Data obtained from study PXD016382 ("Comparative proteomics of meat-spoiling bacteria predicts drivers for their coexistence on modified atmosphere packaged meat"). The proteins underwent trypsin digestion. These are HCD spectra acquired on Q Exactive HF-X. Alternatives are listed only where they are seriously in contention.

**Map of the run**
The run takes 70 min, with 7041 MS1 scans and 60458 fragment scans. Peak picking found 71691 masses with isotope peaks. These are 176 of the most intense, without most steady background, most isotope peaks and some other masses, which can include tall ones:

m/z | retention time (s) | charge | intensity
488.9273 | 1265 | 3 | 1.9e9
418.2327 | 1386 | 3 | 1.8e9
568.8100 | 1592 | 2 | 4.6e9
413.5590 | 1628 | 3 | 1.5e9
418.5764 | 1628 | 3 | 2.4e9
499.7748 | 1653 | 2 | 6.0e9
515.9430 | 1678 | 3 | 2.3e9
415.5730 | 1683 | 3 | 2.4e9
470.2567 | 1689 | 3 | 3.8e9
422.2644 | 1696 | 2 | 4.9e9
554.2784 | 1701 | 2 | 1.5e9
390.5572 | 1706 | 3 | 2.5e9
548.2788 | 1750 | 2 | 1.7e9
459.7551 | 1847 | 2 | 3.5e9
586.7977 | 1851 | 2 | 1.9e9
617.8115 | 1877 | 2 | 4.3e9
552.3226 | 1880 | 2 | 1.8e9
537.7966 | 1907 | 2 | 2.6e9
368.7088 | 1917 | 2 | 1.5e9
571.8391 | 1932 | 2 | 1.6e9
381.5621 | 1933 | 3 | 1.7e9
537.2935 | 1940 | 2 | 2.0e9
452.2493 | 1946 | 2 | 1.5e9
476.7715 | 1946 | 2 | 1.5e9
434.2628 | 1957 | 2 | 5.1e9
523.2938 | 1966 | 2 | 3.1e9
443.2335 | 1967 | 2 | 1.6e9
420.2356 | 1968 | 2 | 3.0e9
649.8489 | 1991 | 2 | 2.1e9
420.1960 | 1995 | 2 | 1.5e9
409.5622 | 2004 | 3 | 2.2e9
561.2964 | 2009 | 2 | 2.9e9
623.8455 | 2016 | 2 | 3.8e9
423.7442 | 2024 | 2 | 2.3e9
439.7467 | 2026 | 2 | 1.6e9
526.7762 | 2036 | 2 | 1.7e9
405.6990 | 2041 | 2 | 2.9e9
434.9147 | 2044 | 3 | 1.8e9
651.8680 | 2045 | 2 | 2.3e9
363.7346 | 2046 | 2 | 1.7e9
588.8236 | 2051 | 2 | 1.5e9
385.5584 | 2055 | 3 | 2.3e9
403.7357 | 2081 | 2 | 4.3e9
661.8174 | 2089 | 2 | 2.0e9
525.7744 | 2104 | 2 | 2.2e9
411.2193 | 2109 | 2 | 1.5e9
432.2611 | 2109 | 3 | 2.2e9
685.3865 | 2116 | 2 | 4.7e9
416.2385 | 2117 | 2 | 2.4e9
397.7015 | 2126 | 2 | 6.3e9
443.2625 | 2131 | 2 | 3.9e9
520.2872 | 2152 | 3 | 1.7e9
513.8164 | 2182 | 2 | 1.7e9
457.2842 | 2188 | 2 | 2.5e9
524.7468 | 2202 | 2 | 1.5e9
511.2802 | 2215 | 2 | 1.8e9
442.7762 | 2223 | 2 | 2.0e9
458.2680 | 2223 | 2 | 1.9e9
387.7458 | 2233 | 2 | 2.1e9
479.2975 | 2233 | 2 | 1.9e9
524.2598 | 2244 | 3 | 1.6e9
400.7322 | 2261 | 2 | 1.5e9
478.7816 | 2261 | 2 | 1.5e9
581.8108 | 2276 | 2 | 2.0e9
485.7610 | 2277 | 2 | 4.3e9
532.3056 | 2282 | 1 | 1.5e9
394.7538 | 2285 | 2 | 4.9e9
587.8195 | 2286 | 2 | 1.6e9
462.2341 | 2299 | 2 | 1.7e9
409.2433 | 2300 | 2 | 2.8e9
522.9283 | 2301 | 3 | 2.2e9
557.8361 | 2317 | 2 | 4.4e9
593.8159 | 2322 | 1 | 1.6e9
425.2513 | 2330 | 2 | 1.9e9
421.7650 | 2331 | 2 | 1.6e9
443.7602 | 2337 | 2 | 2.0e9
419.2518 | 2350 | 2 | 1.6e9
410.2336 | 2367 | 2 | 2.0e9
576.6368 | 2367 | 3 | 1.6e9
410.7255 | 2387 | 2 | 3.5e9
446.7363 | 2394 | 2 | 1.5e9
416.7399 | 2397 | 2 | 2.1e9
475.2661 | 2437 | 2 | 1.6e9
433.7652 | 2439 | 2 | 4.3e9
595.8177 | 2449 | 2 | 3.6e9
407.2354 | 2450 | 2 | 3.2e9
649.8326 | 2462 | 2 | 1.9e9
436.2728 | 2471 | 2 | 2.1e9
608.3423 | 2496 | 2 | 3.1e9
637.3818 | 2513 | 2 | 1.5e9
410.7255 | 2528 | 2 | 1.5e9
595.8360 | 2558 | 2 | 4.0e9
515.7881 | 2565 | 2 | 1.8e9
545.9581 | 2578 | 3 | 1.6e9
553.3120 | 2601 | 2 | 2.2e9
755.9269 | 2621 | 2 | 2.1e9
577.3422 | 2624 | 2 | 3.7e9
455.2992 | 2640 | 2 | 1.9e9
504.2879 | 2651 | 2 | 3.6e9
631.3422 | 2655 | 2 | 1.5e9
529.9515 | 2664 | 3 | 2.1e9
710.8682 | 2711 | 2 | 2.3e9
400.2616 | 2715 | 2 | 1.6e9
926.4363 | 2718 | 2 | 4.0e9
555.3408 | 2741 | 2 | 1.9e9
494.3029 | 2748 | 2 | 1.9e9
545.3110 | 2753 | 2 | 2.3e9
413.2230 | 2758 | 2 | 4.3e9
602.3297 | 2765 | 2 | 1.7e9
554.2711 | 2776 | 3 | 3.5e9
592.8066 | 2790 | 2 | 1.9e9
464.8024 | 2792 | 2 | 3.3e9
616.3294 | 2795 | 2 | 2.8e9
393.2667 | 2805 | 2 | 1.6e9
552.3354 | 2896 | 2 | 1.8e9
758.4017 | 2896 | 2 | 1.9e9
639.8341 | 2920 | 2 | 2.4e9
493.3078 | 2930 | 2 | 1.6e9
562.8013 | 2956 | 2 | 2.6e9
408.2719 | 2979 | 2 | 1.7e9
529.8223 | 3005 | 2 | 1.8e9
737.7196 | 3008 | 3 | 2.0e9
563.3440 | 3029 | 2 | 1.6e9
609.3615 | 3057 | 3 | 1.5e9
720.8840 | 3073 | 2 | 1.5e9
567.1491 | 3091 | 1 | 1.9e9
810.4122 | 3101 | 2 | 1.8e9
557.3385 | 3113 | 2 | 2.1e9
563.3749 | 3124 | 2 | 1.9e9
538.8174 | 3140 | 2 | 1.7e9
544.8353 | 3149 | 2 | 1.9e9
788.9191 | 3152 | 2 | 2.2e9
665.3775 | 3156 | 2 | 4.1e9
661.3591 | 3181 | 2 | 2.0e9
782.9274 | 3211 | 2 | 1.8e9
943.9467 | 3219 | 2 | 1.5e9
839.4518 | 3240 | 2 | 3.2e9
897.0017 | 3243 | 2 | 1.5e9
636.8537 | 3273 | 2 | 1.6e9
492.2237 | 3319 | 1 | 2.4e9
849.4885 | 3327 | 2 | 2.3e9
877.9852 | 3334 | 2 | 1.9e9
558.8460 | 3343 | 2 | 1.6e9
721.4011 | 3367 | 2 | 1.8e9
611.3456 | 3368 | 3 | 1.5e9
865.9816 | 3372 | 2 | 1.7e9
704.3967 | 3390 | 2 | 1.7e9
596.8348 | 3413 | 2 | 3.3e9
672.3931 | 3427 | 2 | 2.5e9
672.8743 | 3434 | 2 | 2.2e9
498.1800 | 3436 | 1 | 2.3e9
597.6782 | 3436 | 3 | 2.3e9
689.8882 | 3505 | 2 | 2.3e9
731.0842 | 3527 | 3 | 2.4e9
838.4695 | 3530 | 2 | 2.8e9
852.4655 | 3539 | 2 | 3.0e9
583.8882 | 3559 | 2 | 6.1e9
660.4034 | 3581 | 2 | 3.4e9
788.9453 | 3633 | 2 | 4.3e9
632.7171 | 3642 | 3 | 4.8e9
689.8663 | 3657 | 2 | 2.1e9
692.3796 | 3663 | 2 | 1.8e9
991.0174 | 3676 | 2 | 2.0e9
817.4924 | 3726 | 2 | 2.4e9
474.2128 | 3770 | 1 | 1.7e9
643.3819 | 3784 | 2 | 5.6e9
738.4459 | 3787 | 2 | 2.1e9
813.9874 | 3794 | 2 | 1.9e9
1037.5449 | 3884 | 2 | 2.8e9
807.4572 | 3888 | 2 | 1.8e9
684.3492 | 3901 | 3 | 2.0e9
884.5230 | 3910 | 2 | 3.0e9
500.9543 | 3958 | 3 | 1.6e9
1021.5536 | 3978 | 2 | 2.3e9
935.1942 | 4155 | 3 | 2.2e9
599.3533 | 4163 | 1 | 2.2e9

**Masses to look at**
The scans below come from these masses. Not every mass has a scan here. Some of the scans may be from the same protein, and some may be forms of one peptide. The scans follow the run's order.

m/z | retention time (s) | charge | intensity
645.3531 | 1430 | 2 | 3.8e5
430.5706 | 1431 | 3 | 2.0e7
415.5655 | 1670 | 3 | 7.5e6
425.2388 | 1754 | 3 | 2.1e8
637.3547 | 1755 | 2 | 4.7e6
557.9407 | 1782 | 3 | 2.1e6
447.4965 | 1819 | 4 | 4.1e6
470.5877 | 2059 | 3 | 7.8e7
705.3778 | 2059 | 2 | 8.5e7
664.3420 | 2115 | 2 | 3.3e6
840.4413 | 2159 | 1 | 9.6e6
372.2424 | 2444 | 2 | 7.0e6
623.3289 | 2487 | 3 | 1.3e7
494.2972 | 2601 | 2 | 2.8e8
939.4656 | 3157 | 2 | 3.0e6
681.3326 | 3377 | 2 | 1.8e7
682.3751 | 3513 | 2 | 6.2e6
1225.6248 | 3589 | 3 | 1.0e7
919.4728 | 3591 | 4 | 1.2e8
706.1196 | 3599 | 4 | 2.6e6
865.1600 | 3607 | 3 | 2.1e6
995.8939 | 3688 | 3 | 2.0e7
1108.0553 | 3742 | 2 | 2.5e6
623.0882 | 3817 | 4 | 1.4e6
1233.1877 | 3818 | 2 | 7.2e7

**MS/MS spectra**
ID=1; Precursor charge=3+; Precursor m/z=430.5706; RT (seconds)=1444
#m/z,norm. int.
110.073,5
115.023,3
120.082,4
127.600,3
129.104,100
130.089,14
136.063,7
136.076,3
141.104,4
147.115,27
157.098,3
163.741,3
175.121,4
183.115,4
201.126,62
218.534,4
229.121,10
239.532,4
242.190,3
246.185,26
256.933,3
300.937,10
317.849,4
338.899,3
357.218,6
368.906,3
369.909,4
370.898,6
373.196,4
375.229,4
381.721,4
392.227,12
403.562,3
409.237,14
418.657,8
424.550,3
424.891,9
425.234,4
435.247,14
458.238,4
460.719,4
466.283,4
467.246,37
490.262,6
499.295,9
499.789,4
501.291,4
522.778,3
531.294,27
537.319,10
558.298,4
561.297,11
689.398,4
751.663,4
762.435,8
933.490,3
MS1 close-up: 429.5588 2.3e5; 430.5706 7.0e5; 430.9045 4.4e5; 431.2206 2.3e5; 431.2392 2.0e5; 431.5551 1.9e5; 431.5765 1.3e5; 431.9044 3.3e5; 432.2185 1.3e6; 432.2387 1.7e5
Assignments:
y1-H2O: 129.104
a2: 201.126
y8++: 467.246
y9++: 531.294
y1: 147.115
y2: 246.185
y1-NH3: 130.089
y8-CH4SO++: 435.247
p-CH4SO+++: 409.237
y10+++: 392.227
y5: 561.297
b2: 229.121
p-NH3+++: 424.891
y9-CH4SO++: 499.295
y4: 490.262
b3: 357.218
y3: 375.229
y6: 689.398
b8++: 458.238
int. KPM(ox)K: 501.291
int. KPM(ox): 373.196
y9-NH3++: 522.778
y8: 933.490
int. LK: 242.190
Ranking:
* DLKPM(ox)KADEVK, probability 0.99
From: Butanediol dehydrogenase (bdhA, A0A1D2L4Z9)

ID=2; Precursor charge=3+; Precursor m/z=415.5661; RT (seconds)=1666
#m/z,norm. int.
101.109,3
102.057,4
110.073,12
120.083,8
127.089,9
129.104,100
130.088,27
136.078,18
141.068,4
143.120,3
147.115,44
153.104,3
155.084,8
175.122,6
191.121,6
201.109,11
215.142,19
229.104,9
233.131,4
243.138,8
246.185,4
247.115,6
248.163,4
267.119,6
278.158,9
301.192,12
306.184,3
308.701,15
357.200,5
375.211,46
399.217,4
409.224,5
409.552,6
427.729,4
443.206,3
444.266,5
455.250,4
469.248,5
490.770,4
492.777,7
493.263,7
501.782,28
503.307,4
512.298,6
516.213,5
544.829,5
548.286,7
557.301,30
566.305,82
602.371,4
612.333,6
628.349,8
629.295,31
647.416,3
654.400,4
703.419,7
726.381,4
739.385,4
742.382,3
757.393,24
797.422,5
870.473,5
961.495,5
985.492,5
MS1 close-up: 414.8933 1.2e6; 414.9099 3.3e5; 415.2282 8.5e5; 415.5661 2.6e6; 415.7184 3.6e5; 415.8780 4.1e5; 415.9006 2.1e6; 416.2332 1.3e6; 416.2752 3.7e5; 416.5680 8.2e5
Assignments:
y1-H2O: 129.104
y9++: 566.305
y3: 375.211
y1: 147.115
b5: 629.295
y9-H2O++: 557.301
y8++: 501.782
y1-NH3: 130.088
a2: 215.142
y5++: 308.701
int. PM-CO: 201.109
y2: 278.158
int. PM: 229.104
b2: 243.138
y8-H2O++: 492.777
y8-NH3++: 493.263
int. EDRD: 516.213
y3-H2O: 357.200
y7++: 444.266
b7: 870.473
Imm-E: 102.057
y4: 503.307
b6: 742.382
Imm-K: 101.109
Ranking:
* IEDRDLKPMK, probability 0.99
From: Butanediol dehydrogenase (bdhA, A0A1D2L4Z9)

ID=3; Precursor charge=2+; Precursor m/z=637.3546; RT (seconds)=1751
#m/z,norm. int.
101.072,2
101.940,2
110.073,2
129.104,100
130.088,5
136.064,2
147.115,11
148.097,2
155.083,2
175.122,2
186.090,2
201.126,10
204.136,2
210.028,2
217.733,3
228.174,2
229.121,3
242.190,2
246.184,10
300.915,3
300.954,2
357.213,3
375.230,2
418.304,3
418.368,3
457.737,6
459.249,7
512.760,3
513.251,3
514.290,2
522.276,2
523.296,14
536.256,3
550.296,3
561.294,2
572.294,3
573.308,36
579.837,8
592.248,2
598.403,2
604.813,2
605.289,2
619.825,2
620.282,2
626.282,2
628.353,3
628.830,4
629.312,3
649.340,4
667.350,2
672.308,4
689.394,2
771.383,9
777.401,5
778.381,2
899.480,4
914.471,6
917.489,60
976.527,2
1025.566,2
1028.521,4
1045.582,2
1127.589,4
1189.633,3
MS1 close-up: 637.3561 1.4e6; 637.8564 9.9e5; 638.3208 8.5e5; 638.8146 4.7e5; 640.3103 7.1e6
Relative to scan 1, this peptide measures about 16.00 Da lighter. Shared peaks include scan 1's b2, b3, y1, y2, y3, y5 and y6. Moved by the same mass, divided by the ion's charge: scan 1's y8 to 917.489, y8++ to 459.249, y9++ to 523.296.
Assignments:
y1-H2O: 129.104
y8: 917.489
y9++: 523.296
y1: 147.115
y2: 246.184
a2: 201.126
y10++: 579.837
y8++: 459.249
y1-NH3: 130.088
b10: 1127.589
b8: 899.480
p-NH3++: 628.830
b9: 1028.521
int. PMKADE: 672.308
p-H2O++: 628.353
b2: 229.121
b3: 357.213
y5: 561.294
y3: 375.230
y9: 1045.582
y9-H2O++: 514.290
y6: 689.394
y2-H2O: 228.174
Ranking:
* DLKPMKADEVK, probability 0.99
From: Butanediol dehydrogenase (bdhA, A0A1D2L4Z9)

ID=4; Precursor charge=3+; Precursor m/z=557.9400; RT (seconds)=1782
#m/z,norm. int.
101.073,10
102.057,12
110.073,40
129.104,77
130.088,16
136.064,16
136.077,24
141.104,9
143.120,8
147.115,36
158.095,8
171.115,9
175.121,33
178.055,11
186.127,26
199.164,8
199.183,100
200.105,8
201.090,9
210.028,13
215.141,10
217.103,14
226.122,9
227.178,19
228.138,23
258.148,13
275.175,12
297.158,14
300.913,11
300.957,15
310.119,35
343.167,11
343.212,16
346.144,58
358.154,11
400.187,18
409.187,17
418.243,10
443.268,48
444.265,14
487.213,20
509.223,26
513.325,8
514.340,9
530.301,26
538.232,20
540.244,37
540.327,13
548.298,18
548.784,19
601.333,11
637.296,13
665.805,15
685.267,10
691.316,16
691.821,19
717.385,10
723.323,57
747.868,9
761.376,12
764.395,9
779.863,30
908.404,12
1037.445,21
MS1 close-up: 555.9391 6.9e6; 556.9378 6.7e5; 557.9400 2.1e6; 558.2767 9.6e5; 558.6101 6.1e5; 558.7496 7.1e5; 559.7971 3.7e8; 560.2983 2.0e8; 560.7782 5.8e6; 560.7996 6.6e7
Assignments:
a2: 199.183
y1-H2O: 129.104
y13++: 723.323
y4: 443.268
Imm-H: 110.073
y1: 147.115
int. DGH: 310.119
y14++: 779.863
y5: 530.301
y9: 1037.445
y13-CH4SO++ iso1: 691.821
b2: 227.178
int. DGHV: 409.187
y1-NH3: 130.088
y13-CH4SO++: 691.316
y12++: 665.805
int. PAQ: 297.158
y2-NH3: 258.148
y11++: 637.296
Imm-E: 102.057
y7: 761.376
y8: 908.404
y2: 275.175
y6: 601.333
Imm-Q: 101.073
y14-CH4SO++: 747.868
b7: 764.395
Ranking:
* IIDGHVEM(ox)C(cam)ASPAQK, probability 0.99
From: asparaginase (ansA, A0A1D2KG74)

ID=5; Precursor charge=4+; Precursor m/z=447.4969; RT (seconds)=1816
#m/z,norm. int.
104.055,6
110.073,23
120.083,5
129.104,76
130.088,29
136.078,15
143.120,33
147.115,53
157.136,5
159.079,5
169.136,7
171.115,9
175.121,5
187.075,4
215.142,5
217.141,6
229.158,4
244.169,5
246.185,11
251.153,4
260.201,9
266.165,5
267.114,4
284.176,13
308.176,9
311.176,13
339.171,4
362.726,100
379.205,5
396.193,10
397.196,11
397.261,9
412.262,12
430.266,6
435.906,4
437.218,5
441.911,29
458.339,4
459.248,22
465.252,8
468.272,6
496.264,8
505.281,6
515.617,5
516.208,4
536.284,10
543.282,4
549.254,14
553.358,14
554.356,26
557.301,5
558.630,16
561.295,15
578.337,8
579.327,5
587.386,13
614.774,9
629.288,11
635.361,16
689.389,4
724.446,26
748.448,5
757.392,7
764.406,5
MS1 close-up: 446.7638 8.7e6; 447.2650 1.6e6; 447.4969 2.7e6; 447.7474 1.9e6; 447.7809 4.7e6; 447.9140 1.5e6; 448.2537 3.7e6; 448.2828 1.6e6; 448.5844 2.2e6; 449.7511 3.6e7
Against scan 3, the neutral mass is about 513.26 Da heavier. Recurring here: that scan's y1, y2, y5, y6 and y8++.
Assignments:
y1-H2O: 129.104
y1: 147.115
y1-NH3: 130.088
y8++: 459.248
y14+++: 558.630
y5: 561.295
y2: 246.185
Imm-M: 104.055
a2: 215.142
y13+++: 515.617
y13-NH3++: 764.406
y6: 689.389
int. EDRD: 516.208
y5-H2O: 543.282
y2-NH3: 229.158
Ranking:
* IEDRDLKPMKADEVK, probability 0.99
From: Butanediol dehydrogenase (bdhA, A0A1D2L4Z9)
Likely also present: AVHEVVLK, 2+, precursor 447.78. Ions: b2 171.115, y2 260.201, b3 308.176, b4 437.218, y4 458.339, y5 587.386, b6 635.361, y6 724.446, b7 748.448

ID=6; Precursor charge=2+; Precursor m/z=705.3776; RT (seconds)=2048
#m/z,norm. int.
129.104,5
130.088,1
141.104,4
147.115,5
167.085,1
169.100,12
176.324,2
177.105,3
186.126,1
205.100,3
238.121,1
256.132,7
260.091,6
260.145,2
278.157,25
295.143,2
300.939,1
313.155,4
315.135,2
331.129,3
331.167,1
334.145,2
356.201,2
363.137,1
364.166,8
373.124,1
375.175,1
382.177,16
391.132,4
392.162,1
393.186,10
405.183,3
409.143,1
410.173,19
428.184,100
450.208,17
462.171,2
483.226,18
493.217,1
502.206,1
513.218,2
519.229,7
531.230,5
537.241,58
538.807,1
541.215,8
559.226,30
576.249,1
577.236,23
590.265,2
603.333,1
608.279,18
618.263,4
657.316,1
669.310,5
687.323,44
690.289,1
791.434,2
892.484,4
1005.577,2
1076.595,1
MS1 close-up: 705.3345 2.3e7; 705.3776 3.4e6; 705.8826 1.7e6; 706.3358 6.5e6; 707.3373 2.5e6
Assignments:
y1: 147.115
y1-H2O: 129.104
y8: 892.484
b2: 205.100
a2: 177.105
b4: 405.183
b3: 334.145
y9: 1005.577
y7: 791.434
y1-NH3: 130.088
y10++: 538.807
y11++: 603.333
y10: 1076.595
Ranking:
* GFEALTTDKTQAK, probability 0.90
From: Butanediol dehydrogenase (bdhA, A0A1D2L4Z9)

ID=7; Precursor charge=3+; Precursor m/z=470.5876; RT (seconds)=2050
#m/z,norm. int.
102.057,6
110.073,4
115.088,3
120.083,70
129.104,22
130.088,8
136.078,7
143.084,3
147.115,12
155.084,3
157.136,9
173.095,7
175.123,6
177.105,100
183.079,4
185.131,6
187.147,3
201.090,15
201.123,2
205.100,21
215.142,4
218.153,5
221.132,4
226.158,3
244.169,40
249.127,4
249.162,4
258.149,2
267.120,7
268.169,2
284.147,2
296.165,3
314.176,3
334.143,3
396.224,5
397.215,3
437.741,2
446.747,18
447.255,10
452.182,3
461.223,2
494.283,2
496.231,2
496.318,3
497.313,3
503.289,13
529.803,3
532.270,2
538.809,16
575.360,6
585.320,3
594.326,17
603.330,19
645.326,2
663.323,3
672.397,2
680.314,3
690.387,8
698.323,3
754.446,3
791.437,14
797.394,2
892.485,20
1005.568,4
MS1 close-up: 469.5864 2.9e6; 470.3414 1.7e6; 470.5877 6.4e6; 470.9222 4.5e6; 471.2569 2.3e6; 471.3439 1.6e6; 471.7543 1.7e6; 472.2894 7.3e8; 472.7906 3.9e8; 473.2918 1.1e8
Same neutral mass as scan 6, at another charge and at about the same time. The peaks in common include scan 6's b2, b3, y1, y7, y8, y9, y10++ and y11++.
Assignments:
a2: 177.105
Imm-F: 120.083
y1-H2O: 129.104
b2: 205.100
y8: 892.485
y11++: 603.330
y8++: 446.747
y11-H2O++: 594.326
y10++: 538.809
int. EA: 201.090
y7: 791.437
y9++: 503.289
y1: 147.115
int. AL-CO: 157.136
y6: 690.387
y1-NH3: 130.088
int. EA-CO: 173.095
y5: 575.360
Imm-E: 102.057
int. AL: 185.131
y2: 218.153
y7++: 396.224
int. EA-H2O: 183.079
int. LT: 215.142
y9: 1005.568
int. LT-CO: 187.147
y10-H2O++: 529.803
int. EAL: 314.176
b3: 334.143
int. EAL-H2O: 296.165
y9-H2O++: 494.283
y2-NH3: 201.123
y8-H2O++: 437.741
Ranking:
* GFEALTTDKTQAK, probability 0.99
From: Butanediol dehydrogenase (bdhA, A0A1D2L4Z9)

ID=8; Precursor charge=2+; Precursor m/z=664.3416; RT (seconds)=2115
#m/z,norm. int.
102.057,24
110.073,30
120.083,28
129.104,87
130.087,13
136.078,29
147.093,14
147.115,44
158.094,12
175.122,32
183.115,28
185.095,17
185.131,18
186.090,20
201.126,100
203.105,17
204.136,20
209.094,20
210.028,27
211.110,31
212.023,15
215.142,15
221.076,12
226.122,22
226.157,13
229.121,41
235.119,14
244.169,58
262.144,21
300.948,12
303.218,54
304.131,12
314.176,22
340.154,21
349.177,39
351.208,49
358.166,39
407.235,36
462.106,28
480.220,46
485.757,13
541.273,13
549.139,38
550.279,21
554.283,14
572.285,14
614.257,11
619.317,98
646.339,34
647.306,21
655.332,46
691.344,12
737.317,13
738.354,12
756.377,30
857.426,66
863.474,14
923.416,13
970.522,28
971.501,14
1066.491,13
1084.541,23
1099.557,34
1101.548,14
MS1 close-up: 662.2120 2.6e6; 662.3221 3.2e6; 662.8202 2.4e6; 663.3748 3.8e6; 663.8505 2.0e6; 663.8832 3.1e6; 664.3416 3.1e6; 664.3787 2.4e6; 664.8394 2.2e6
Assignments:
a2: 201.126
y5: 619.317
y1-H2O: 129.104
y7: 857.426
y2: 244.169
p-H2O++: 655.332
y1: 147.115
b2: 229.121
b3: 358.166
y3: 407.235
y9: 1099.557
b2-H2O: 211.110
y6: 756.377
Imm-H: 110.073
Imm-Y: 136.078
a1: 102.057
b3-H2O: 340.154
y9++: 550.279
int. IT: 215.142
y2-H2O: 226.157
y1-NH3: 130.087
b9-H2O: 1066.491
y8++: 485.757
y9-H2O++: 541.273
b6-H2O: 691.344
Ranking:
* EVEITHPDYPK, probability 0.99
From: Nitric oxide synthase oxygenase (CNY62_08175, A0A1D2KTT3)

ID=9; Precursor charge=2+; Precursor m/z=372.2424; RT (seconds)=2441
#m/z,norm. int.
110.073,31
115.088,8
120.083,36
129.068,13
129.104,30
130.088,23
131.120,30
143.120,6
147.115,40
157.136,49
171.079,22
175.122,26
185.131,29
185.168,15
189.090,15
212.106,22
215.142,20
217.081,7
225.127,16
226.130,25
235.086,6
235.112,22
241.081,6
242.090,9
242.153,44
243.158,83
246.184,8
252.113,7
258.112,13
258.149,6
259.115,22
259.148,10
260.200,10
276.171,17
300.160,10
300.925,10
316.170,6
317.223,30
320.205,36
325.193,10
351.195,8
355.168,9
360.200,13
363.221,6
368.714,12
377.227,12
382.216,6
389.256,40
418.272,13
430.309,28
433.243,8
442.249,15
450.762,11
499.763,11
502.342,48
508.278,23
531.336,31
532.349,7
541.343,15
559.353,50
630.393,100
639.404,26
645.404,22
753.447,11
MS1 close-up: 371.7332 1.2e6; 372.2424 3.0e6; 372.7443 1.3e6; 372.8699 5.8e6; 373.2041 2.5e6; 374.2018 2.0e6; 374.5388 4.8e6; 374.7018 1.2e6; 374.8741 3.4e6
Assignments:
y6: 630.393
y5: 559.353
a2: 157.136
y1: 147.115
y3: 317.223
y1-H2O: 129.104
b2: 185.131
y4: 430.309
y1-NH3: 130.088
y5-H2O: 541.343
y2: 260.200
int. ELG: 300.160
Ranking:
* LAELGLK, probability 0.99
From: Nitric oxide synthase oxygenase (CNY62_08175, A0A1D2KTT3)

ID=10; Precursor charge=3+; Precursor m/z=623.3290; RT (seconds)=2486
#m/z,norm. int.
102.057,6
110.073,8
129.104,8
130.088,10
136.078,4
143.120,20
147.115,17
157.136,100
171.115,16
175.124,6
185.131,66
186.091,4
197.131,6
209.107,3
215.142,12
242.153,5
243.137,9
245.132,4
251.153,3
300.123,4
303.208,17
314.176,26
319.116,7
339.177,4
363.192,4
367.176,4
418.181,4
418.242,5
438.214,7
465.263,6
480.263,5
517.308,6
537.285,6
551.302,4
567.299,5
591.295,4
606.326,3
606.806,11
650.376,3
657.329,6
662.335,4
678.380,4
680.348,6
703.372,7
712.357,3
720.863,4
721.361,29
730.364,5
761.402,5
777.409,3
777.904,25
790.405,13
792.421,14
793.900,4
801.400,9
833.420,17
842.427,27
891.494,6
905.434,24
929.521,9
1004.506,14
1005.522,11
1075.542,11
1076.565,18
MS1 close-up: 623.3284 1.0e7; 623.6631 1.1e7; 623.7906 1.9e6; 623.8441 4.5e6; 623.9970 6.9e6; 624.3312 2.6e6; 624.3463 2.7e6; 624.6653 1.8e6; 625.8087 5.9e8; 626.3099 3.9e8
Assignments:
a2: 157.136
b2: 185.131
y15++: 721.361
y17++: 842.427
b3: 314.176
y16++: 777.904
y9: 905.434
int. LG-CO: 143.120
y3: 303.208
y17-H2O++: 833.420
y1: 147.115
int. LG: 171.115
y10: 1004.506
y8: 790.405
int. LE-CO: 215.142
y12++: 606.806
y11: 1075.542
y1-NH3: 130.088
int. LE: 243.137
y1-H2O: 129.104
Imm-H: 110.073
y7: 703.372
y13++: 657.329
y5: 517.308
Imm-E: 102.057
int. LGA: 242.153
int. GATH: 367.176
int. HA: 209.107
y15-H2O++: 712.357
Ranking:
* ALELGATHAVN(deam)SGEVDGVK, probability 0.99
From: Butanediol dehydrogenase (bdhA, A0A1D2L4Z9)

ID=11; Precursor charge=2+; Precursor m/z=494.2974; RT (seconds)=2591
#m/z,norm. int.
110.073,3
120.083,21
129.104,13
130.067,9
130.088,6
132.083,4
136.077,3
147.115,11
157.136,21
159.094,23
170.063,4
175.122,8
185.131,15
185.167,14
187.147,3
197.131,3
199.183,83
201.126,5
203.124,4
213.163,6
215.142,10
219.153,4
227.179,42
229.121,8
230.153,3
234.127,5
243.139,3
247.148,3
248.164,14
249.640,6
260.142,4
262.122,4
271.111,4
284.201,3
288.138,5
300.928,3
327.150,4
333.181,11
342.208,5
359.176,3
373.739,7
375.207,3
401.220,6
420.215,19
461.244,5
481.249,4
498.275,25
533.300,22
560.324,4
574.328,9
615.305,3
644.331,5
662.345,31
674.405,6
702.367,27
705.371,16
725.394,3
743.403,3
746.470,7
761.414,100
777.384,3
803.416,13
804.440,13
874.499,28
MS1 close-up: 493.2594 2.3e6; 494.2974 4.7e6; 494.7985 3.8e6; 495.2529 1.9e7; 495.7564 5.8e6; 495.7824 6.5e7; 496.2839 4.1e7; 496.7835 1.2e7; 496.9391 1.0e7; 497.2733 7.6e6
Assignments:
y7: 761.414
a2: 199.183
b2: 227.179
y6: 662.345
y8: 874.499
y5: 533.300
y4: 420.215
int. LV-CO: 185.167
y1-H2O: 129.104
y1: 147.115
y3: 333.181
int. EL-CO: 215.142
int. VE: 229.121
int. LV: 213.163
y1-NH3: 130.088
int. LS: 201.126
y6-H2O: 644.331
int. LVE: 342.208
y7-H2O: 743.403
int. EL: 243.139
Ranking:
* ILVELSGEK, probability 0.99
From: Butanediol dehydrogenase (bdhA, A0A1D2L4Z9)
Likely also present: WTGFPPER, 2+, precursor 495.25. Ions: y1 175.122, b2 288.138, y3 401.220, y4 498.275, y6 702.367, y7 803.416

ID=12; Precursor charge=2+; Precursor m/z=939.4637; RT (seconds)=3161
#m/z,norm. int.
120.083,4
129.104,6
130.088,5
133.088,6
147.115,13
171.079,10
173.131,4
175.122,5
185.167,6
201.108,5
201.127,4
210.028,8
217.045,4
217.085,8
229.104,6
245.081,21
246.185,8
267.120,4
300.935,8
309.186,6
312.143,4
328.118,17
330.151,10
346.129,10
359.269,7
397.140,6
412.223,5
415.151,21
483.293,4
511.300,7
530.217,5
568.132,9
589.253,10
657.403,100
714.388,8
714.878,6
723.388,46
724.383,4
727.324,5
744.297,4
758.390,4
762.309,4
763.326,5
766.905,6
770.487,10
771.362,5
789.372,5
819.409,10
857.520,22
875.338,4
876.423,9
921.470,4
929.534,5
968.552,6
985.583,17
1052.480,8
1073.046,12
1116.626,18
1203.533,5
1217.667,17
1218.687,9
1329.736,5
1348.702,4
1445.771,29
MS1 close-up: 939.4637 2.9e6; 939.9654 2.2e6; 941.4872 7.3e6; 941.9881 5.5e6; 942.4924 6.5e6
Assignments:
y6: 657.403
y13++: 723.388
y13: 1445.771
y8: 857.520
b2: 245.081
b4-H2O: 415.151
y10: 1116.626
y9: 985.583
b3-H2O: 328.118
y11: 1217.667
y1: 147.115
int. PMT: 330.151
b3: 346.129
int. PMTMQ: 589.253
y7: 770.487
y13-H2O++: 714.388
y2: 246.185
a2: 217.085
y3: 359.269
y14++: 766.905
y1-H2O: 129.104
y9-NH3: 968.552
int. PM: 229.104
y13-NH3++: 714.878
b5: 530.217
int. IPSN: 412.223
y1-NH3: 130.088
int. PM-CO: 201.108
int. PMT-H2O: 312.143
int. SI-CO: 173.131
b8-H2O: 875.338
b7-H2O: 744.297
int. SI: 201.127
b7: 762.309
y14-NH3++: 758.390
Ranking:
* DETSPMTMQSIPSNLVK, probability 0.99
From: Nitric oxide synthase oxygenase (CNY62_08175, A0A1D2KTT3)

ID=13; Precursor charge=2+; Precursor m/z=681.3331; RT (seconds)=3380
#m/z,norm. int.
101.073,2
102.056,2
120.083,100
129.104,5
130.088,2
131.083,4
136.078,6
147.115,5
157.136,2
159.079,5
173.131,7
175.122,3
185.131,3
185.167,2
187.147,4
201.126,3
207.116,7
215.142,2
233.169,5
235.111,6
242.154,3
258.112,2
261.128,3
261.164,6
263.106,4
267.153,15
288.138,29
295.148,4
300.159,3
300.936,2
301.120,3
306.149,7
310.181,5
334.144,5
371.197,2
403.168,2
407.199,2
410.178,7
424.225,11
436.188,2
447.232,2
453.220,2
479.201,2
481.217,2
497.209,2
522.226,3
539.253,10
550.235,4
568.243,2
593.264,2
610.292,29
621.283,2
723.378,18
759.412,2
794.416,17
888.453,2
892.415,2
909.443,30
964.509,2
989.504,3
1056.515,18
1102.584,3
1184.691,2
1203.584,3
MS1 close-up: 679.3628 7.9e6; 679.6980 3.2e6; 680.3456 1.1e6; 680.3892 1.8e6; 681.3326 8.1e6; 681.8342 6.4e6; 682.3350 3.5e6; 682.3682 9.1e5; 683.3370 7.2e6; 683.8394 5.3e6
Assignments:
Imm-F: 120.083
y8: 909.443
b3-H2O: 288.138
y5: 610.292
y6: 723.378
y9: 1056.515
y7: 794.416
int. FF-CO: 267.153
y3: 424.225
y4: 539.253
int. FFD: 410.178
int. SF-CO: 207.116
b3: 306.149
int. SF: 235.111
Imm-Y: 136.078
b2: 159.079
y2: 310.181
int. FDA: 334.144
y1-H2O: 129.104
y1: 147.115
a2: 131.083
int. FF: 295.148
int. FD: 263.106
b5-H2O: 550.235
y10: 1203.584
int. ADN: 301.120
int. DAI: 300.159
y4-NH3: 522.226
int. AI: 185.131
int. FFDA: 481.217
y5-NH3: 593.264
int. AI-CO: 157.136
y3-NH3: 407.199
y1-NH3: 130.088
b5: 568.243
y8-NH3: 892.415
int. SFFD: 497.209
int. FDAI: 447.232
int. DAIA: 371.197
b4: 453.220
Ranking:
* ASFFDAIADNYK, probability 0.99
From: asparaginase (ansA, A0A1D2KG74)
Likely also present: FLLTENELLDR, 2+, precursor 681.87. Ions: y1 175.122, b2 261.164, y6 759.412, y7 888.453, y8 989.504, y9 1102.584

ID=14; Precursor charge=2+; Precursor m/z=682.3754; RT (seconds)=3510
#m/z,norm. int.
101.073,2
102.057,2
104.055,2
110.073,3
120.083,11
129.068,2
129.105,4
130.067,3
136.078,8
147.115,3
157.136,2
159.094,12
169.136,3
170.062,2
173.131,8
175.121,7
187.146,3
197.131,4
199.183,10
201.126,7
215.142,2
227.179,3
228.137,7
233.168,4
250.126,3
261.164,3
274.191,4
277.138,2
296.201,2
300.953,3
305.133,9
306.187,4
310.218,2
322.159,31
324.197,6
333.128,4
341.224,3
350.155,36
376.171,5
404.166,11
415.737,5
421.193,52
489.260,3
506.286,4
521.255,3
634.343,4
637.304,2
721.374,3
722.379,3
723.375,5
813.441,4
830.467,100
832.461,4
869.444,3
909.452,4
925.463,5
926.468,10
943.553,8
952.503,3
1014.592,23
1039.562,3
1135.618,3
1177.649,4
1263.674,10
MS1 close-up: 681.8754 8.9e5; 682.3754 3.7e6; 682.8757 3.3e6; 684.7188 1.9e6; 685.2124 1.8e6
Assignments:
y7: 830.467
b3: 421.193
b2: 350.155
a2: 322.159
y9: 1014.592
Imm-W: 159.094
y8: 943.553
Imm-Y: 136.078
y1: 175.121
y7++: 415.737
y10: 1177.649
y7-NH3: 813.441
y5: 634.343
int. PV: 197.131
y4: 521.255
int. IT-CO: 187.146
int. PV-CO: 169.136
int. IPV: 310.218
Imm-M: 104.055
int. IT: 215.142
Ranking:
* WYAIPVITNMR, probability 0.99
From: Nitric oxide synthase oxygenase (CNY62_08175, A0A1D2KTT3)

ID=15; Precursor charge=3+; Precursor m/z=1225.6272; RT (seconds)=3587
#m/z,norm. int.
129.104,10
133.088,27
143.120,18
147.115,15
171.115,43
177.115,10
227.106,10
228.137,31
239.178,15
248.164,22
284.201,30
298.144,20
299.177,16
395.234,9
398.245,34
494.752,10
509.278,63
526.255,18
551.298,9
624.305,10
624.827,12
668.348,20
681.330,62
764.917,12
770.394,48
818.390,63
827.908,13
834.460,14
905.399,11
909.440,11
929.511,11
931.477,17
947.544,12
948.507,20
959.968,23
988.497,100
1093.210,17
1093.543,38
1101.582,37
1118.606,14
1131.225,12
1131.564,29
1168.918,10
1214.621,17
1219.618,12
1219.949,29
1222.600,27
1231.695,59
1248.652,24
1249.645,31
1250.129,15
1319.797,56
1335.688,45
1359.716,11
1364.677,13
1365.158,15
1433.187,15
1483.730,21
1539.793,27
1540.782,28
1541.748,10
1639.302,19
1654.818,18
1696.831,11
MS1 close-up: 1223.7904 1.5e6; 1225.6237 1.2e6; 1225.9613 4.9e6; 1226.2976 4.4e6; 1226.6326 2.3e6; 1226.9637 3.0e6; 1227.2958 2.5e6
Assignments:
y10: 988.497
y5: 509.278
y8: 818.390
y7: 681.330
b12: 1231.695
y15++: 770.394
y13: 1335.688
b2: 171.115
y11: 1101.582
b4: 398.245
int. IN: 228.137
y12 iso1: 1249.645
b3: 284.201
y32+++ iso1: 1131.564
p-NH3+++: 1219.949
y15: 1539.793
y23++: 1222.600
y12: 1248.652
y18++: 959.968
y2: 248.164
y28++: 1483.730
y13++: 668.348
int. PEA: 298.144
y31++: 1639.302
int. PEALD: 526.255
a2: 143.120
y16: 1654.818
y9: 931.477
int. AIN: 299.177
y27++: 1433.187
y1: 147.115
b11: 1118.606
y26++: 1364.677
y16++: 827.908
y32+++: 1131.225
b15++: 764.917
b9: 947.544
y12++: 624.827
p-H2O+++: 1219.618
y17++: 909.440
y33+++: 1168.918
y6: 624.305
int. PE: 227.106
y1-H2O: 129.104
y10++: 494.752
y11++: 551.298
y3: 395.234
Ranking:
* VAINPTLTHGNLPEALDTYDGFSFIGLHGDGGFTK, probability 0.99
From: Butanediol dehydrogenase (bdhA, A0A1D2L4Z9)

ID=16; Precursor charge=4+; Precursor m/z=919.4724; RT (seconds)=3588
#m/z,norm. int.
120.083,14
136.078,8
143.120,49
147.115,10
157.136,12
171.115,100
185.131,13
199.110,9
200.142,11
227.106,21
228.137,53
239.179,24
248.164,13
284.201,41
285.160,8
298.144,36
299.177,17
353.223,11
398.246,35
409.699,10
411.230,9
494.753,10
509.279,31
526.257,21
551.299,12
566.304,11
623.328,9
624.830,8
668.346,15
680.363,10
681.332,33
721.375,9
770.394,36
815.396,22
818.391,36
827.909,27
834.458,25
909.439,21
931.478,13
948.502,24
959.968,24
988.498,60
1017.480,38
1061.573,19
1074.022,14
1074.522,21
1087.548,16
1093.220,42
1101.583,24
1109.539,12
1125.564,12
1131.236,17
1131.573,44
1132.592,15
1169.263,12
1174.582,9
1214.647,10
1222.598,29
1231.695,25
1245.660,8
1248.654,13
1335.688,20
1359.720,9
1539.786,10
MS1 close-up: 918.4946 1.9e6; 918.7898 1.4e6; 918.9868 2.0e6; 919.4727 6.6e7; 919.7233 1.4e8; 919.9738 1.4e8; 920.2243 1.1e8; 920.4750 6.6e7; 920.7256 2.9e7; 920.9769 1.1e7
The same neutral mass as scan 15, in a different charge state and at about the same time. Recurring here: that scan's y13++, y15, y15++, y16++, y17++, y18++, y23++ and y32+++.
Assignments:
b2: 171.115
y10: 988.498
int. IN: 228.137
a2: 143.120
y32+++ iso1: 1131.573
y31+++: 1093.220
b3: 284.201
y19++: 1017.480
y8: 818.391
int. PEA: 298.144
y15++: 770.394
b4: 398.246
y7: 681.332
y5: 509.279
y23++: 1222.598
y16++: 827.909
b12: 1231.695
y18++: 959.968
y11: 1101.583
y23+++: 815.396
int. PEALD: 526.257
int. PE: 227.106
y20++ iso1: 1074.522
y17++: 909.439
y13: 1335.688
y32+++: 1131.236
int. AIN: 299.177
y13++: 668.346
y20++: 1074.022
Imm-F: 120.083
int. AI: 185.131
y9: 931.478
y12: 1248.654
y2: 248.164
y21++: 1109.539
int. AI-CO: 157.136
y11++: 551.299
int. IN-CO: 200.142
y10++: 494.753
y1: 147.115
y15: 1539.786
y8++: 409.699
int. PT: 199.110
int. LPEA: 411.230
Imm-Y: 136.078
y12++: 624.830
int. GNL: 285.160
Ranking:
* VAINPTLTHGNLPEALDTYDGFSFIGLHGDGGFTK, probability 0.99
From: Butanediol dehydrogenase (bdhA, A0A1D2L4Z9)

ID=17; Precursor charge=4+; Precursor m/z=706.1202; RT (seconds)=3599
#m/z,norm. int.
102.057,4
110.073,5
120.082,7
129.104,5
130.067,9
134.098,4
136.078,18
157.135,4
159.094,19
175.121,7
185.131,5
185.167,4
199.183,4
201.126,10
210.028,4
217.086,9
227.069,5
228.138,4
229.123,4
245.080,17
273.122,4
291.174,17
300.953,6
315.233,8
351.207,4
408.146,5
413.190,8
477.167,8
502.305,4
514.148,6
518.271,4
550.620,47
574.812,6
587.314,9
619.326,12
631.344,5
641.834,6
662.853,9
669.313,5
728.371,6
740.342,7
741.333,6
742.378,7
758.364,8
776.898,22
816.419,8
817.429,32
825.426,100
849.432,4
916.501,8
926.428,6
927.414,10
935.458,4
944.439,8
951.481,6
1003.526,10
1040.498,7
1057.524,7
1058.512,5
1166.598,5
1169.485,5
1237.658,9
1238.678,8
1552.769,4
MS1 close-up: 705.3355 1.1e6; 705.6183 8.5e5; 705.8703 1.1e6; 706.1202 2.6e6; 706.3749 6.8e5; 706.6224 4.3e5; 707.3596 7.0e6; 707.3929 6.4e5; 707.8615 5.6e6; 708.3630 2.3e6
Assignments:
y14++: 825.426
y14+++: 550.620
y13++: 776.898
Imm-W: 159.094
a2: 201.126
b8-NH3: 927.414
y10: 1237.658
y4: 587.314
y11++: 662.853
b8: 944.439
int. PPMS: 413.190
y14-H2O++: 816.419
b7: 758.364
b9-NH3: 1040.498
b7-H2O: 740.342
Imm-F: 120.082
y1: 175.121
b9: 1057.524
y12++: 728.371
b7-NH3: 741.333
b8-H2O: 926.428
Imm-H: 110.073
b6-H2O: 669.313
y13+++: 518.271
b2: 229.123
int. TGN: 273.122
a1: 102.057
Ranking:
* EVTGNWAWLIPPMSPTTTHIFHQR isolated at M+2, probability 0.90
From: Nitric oxide synthase oxygenase (CNY62_08175, A0A1D2KTT3)

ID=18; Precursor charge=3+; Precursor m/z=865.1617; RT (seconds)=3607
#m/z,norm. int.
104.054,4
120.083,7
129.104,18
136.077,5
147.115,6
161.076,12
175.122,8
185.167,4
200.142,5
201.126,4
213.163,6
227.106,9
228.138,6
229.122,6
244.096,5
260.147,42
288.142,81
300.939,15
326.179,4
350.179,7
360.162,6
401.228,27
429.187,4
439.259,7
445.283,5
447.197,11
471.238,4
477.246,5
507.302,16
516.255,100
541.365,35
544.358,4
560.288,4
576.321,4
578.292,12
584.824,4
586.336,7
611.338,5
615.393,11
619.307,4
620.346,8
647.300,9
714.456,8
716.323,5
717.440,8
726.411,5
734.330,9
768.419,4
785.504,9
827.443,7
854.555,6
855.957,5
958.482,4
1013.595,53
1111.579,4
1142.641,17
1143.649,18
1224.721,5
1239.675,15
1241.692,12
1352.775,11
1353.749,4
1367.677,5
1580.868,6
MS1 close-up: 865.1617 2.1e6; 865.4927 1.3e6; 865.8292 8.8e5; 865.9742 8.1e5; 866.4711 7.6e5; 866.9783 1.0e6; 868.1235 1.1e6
Assignments:
y10: 1013.595
y11 iso1: 1143.649
y1-H2O: 129.104
y11: 1142.641
y10++: 507.302
b12: 1239.675
y12: 1241.692
y6: 615.393
b13: 1352.775
y8: 785.504
b12++: 620.346
y7: 714.456
int. LVEP: 439.259
y1: 147.115
b15: 1580.868
y4: 445.283
b12-H2O++: 611.338
b14++: 726.411
int. DGA: 244.096
y5: 544.358
b11++: 584.824
int. EPMA: 429.187
Imm-M: 104.054
int. VEP: 326.179
Ranking:
* KLPESLSLQDGALVEPMAVAVQAVK, probability 0.90
From: Butanediol dehydrogenase (bdhA, A0A1D2L4Z9)

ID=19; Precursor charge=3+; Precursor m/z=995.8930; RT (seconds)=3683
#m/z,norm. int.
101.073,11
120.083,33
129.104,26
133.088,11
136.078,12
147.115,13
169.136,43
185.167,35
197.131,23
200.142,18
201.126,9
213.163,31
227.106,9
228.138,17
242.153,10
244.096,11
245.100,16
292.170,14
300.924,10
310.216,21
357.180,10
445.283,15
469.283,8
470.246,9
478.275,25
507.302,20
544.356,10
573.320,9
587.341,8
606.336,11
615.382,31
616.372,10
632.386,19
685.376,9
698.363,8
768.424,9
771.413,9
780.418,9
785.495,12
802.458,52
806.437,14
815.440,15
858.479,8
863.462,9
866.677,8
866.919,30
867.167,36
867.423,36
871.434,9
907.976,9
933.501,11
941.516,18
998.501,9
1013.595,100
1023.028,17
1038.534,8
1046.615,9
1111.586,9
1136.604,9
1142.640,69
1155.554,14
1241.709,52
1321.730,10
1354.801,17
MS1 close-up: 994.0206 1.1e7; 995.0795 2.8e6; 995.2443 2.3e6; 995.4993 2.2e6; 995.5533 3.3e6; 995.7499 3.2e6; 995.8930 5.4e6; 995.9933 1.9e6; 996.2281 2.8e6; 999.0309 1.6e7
Assignments:
y10: 1013.595
y11: 1142.640
y12: 1241.709
int. LV-CO: 185.167
int. LV: 213.163
y1-H2O: 129.104
y10++: 507.302
b5: 632.386
a2: 200.142
y13: 1354.801
b2: 228.138
b15++: 815.440
y4: 445.283
b15-H2O++: 806.437
int. YK: 292.170
y1: 147.115
y8: 785.495
Imm-Y: 136.078
int. QD: 244.096
a1: 101.073
int. LQ: 242.153
int. LQD: 357.180
y5: 544.356
b12-NH3++: 685.376
b14-NH3++: 771.413
int. SL: 201.126
int. PE: 227.106
b10++: 573.320
b7: 858.479
Ranking:
* QVYKLPESLSLQDGALVEPMAVAVQAVK isolated at M+2, probability 0.98
From: Butanediol dehydrogenase (bdhA, A0A1D2L4Z9)

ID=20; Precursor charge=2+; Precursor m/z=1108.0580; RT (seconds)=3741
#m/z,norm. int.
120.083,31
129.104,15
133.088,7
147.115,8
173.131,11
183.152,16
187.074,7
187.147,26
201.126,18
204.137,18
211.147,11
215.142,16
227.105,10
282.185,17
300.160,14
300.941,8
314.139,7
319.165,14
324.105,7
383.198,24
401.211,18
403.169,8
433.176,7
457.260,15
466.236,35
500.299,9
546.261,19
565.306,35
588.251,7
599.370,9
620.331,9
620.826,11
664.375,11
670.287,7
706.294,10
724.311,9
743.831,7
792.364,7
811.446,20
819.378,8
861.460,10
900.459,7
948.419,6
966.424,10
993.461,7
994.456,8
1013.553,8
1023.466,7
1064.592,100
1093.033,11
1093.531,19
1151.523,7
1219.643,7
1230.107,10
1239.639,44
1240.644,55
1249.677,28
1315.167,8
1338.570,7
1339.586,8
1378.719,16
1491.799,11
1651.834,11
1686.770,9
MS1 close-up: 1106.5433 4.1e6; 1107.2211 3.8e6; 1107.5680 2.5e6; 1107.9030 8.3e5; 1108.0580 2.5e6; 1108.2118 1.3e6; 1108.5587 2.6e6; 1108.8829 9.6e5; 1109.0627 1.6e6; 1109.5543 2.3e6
Assignments:
y10: 1064.592
y5: 565.306
y4: 466.236
Imm-F: 120.083
y12: 1249.677
int. LT-CO: 187.147
b4-H2O: 383.198
y7: 811.446
b5-H2O: 546.261
b4: 401.211
y2: 204.137
y13: 1378.719
int. LT: 215.142
y1-H2O: 129.104
y3: 319.165
b3: 300.160
y15: 1651.834
y6: 664.375
y14: 1491.799
b6-H2O: 706.294
b6: 724.311
b7-H2O: 819.378
int. C(cam)LE: 403.169
y1: 147.115
b2: 187.074
int. YC(cam): 324.105
b9: 1023.466
b10: 1151.523
b8-H2O: 948.419
Ranking:
* DALTYC(cam)LEGQPGVFVVFDGK, probability 0.99
From: asparaginase (ansA, A0A1D2KG74)

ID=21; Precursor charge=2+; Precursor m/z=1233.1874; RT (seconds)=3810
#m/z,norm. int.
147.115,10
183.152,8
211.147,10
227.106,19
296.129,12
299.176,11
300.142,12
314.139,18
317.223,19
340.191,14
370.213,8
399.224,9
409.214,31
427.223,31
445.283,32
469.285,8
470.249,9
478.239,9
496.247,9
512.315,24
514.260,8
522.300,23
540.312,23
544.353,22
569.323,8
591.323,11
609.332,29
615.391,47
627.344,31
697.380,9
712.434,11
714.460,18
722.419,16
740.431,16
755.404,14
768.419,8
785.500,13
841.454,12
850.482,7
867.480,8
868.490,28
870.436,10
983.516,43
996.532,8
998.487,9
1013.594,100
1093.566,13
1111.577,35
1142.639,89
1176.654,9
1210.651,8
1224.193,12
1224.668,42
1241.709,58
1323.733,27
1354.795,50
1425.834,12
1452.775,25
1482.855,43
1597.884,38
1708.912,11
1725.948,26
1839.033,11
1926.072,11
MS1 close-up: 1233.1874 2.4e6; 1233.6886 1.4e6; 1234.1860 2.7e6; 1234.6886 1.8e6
Against scan 18, this peptide measures about 128.10 Da lighter. Shared peaks include that scan's y4, y5, y6, y7, y8, y10, y11 and y12. Shifted by that mass: scan 18's b12 to 1111.577 (b11 here), b13 to 1224.668 (b12 here), b15 to 1452.775 (b14 here).
Assignments:
y10: 1013.594
y11: 1142.639
y12: 1241.709
y13: 1354.795
y6: 615.391
y15: 1482.855
b9: 983.516
b12: 1224.668
y16: 1597.884
b11: 1111.577
y4: 445.283
b4-H2O: 409.214
b4: 427.223
b6: 627.344
b6-H2O: 609.332
b8: 868.490
b13: 1323.733
y17: 1725.948
b14: 1452.775
a5: 512.315
b5: 540.312
b5-H2O: 522.300
y5: 544.353
int. PE: 227.106
y3: 317.223
y7: 714.460
int. PES: 314.139
b7: 740.431
b7-H2O: 722.419
b3: 340.191
y8: 785.500
b11-H2O: 1093.566
int. PES-H2O: 296.129
int. PMA: 300.142
y14: 1425.834
y17-NH3: 1708.912
y19: 1926.072
a7: 712.434
y18: 1839.033
int. AVQ: 299.176
b2: 211.147
y1: 147.115
y23++: 1176.654
int. PMAVA: 470.249
a2: 183.152
int. AVQA: 370.213
int. PMAVAV: 569.323
int. PESLS: 514.260
b8-H2O: 850.482
Ranking:
* LPESLSLQDGALVEPMAVAVQAVK, probability 0.99
From: Butanediol dehydrogenase (bdhA, A0A1D2L4Z9)

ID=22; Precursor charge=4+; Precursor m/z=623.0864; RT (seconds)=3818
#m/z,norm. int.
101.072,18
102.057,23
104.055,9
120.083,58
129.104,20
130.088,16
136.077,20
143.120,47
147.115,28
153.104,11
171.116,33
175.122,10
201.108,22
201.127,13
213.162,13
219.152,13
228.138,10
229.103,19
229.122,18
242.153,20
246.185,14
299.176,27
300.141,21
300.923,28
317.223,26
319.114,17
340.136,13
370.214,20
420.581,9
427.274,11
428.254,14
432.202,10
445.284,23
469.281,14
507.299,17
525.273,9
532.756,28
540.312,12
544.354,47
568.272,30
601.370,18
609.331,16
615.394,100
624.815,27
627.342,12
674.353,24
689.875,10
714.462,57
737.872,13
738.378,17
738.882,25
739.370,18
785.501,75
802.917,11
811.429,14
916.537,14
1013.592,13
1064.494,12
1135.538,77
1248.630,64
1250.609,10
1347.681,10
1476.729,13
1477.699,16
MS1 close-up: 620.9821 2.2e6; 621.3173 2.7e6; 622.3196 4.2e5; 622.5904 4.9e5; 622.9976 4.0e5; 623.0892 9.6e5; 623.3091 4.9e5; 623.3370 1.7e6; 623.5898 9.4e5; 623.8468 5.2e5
Against scan 21, the neutral mass is about 23.96 Da heavier. The peaks in common include that scan's y1, y3, y4, y5, y6, y7, y8 and y10. Moved by the same mass: scan 21's b11 to 1135.538, b12 to 1248.630, b13 to 1347.681, b14 to 1476.729.
Assignments:
y6: 615.394
b11: 1135.538
y8: 785.501
b12: 1248.630
y7: 714.462
int. AV-CO: 143.120
y5: 544.354
int. AV: 171.116
y1: 147.115
int. AVQ: 299.176
y3: 317.223
y4: 445.284
Imm-E: 102.057
int. PM-CO: 201.108
int. PMA: 300.141
int. LQ: 242.153
y1-H2O: 129.104
int. AVQA: 370.214
int. PM: 229.103
int. VE: 229.122
Imm-Q: 101.072
y10++: 507.299
b6-H2O: 609.331
y1-NH3: 130.088
y4-NH3: 428.254
y16++: 811.429
y9: 916.537
y2: 246.185
y10: 1013.592
int. SL: 201.127
int. LV: 213.162
b14: 1476.729
b10: 1064.494
b6: 627.342
b5: 540.312
y4-H2O: 427.274
y16-NH3++: 802.917
int. VQ: 228.138
b13: 1347.681
Imm-M: 104.055
Ranking:
* LPESLSLQDGALVEPMAVAVQAVK with an aluminium ion in place of three protons (+23.958 Da); the site is not settled, probability 0.90
From: Butanediol dehydrogenase (bdhA, A0A1D2L4Z9)

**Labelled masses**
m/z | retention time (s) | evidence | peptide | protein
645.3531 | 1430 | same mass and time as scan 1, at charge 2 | DLKPM(ox)KADEVK | bdhA
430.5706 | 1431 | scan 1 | DLKPM(ox)KADEVK | bdhA
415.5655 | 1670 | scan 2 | IEDRDLKPMK | bdhA
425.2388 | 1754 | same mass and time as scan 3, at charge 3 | DLKPMKADEVK | bdhA
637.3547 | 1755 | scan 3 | DLKPMKADEVK | bdhA
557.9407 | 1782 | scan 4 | IIDGHVEM(ox)C(cam)ASPAQK | ansA
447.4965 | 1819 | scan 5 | IEDRDLKPMKADEVK | bdhA
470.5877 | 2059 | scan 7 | GFEALTTDKTQAK | bdhA
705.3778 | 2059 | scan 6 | GFEALTTDKTQAK | bdhA
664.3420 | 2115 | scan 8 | EVEITHPDYPK | Nitric oxide synthase oxygenase (A0A1D2KTT3)
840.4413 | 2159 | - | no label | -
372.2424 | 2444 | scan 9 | LAELGLK | Nitric oxide synthase oxygenase (A0A1D2KTT3)
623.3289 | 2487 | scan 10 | ALELGATHAVN(deam)SGEVDGVK | bdhA
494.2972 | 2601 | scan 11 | ILVELSGEK | bdhA
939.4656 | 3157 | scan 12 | DETSPMTMQSIPSNLVK | Nitric oxide synthase oxygenase (A0A1D2KTT3)
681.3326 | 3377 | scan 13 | ASFFDAIADNYK | ansA
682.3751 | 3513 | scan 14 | WYAIPVITNMR | Nitric oxide synthase oxygenase (A0A1D2KTT3)
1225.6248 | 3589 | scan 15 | VAINPTLTHGNLPEALDTYDGFSFIGLHGDGGFTK | bdhA
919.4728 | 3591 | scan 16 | VAINPTLTHGNLPEALDTYDGFSFIGLHGDGGFTK | bdhA
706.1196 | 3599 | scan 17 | EVTGNWAWLIPPMSPTTTHIFHQR isolated at M+2 | Nitric oxide synthase oxygenase (A0A1D2KTT3)
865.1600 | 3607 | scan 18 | KLPESLSLQDGALVEPMAVAVQAVK | bdhA
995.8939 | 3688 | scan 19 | QVYKLPESLSLQDGALVEPMAVAVQAVK isolated at M+2 | bdhA
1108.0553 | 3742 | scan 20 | DALTYC(cam)LEGQPGVFVVFDGK | ansA
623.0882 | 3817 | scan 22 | LPESLSLQDGALVEPMAVAVQAVK and an aluminium ion in place of three protons (+23.958 Da), position not fixed by the fragments | bdhA
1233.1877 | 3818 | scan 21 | LPESLSLQDGALVEPMAVAVQAVK | bdhA

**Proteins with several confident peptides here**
- Scans 1, 2, 3, 5, 6, 7, 10, 11, 15, 16, 18, 19, 21 and 22: 10 peptides of Butanediol dehydrogenase (bdhA, A0A1D2L4Z9). These scans cover residues 14-28, 92-126, 134-161, 208-226 and 328-349 of its 349 residues.
- Scans 4, 13 and 20: 3 peptides of asparaginase (ansA, A0A1D2KG74). These scans cover residues 132-151, 180-194 and 219-230 of its 340 residues.
- Scans 8, 9, 12, 14 and 17: 5 peptides of Nitric oxide synthase oxygenase (CNY62_08175, A0A1D2KTT3). These scans cover residues 175-220 and 320-343 of its 370 residues.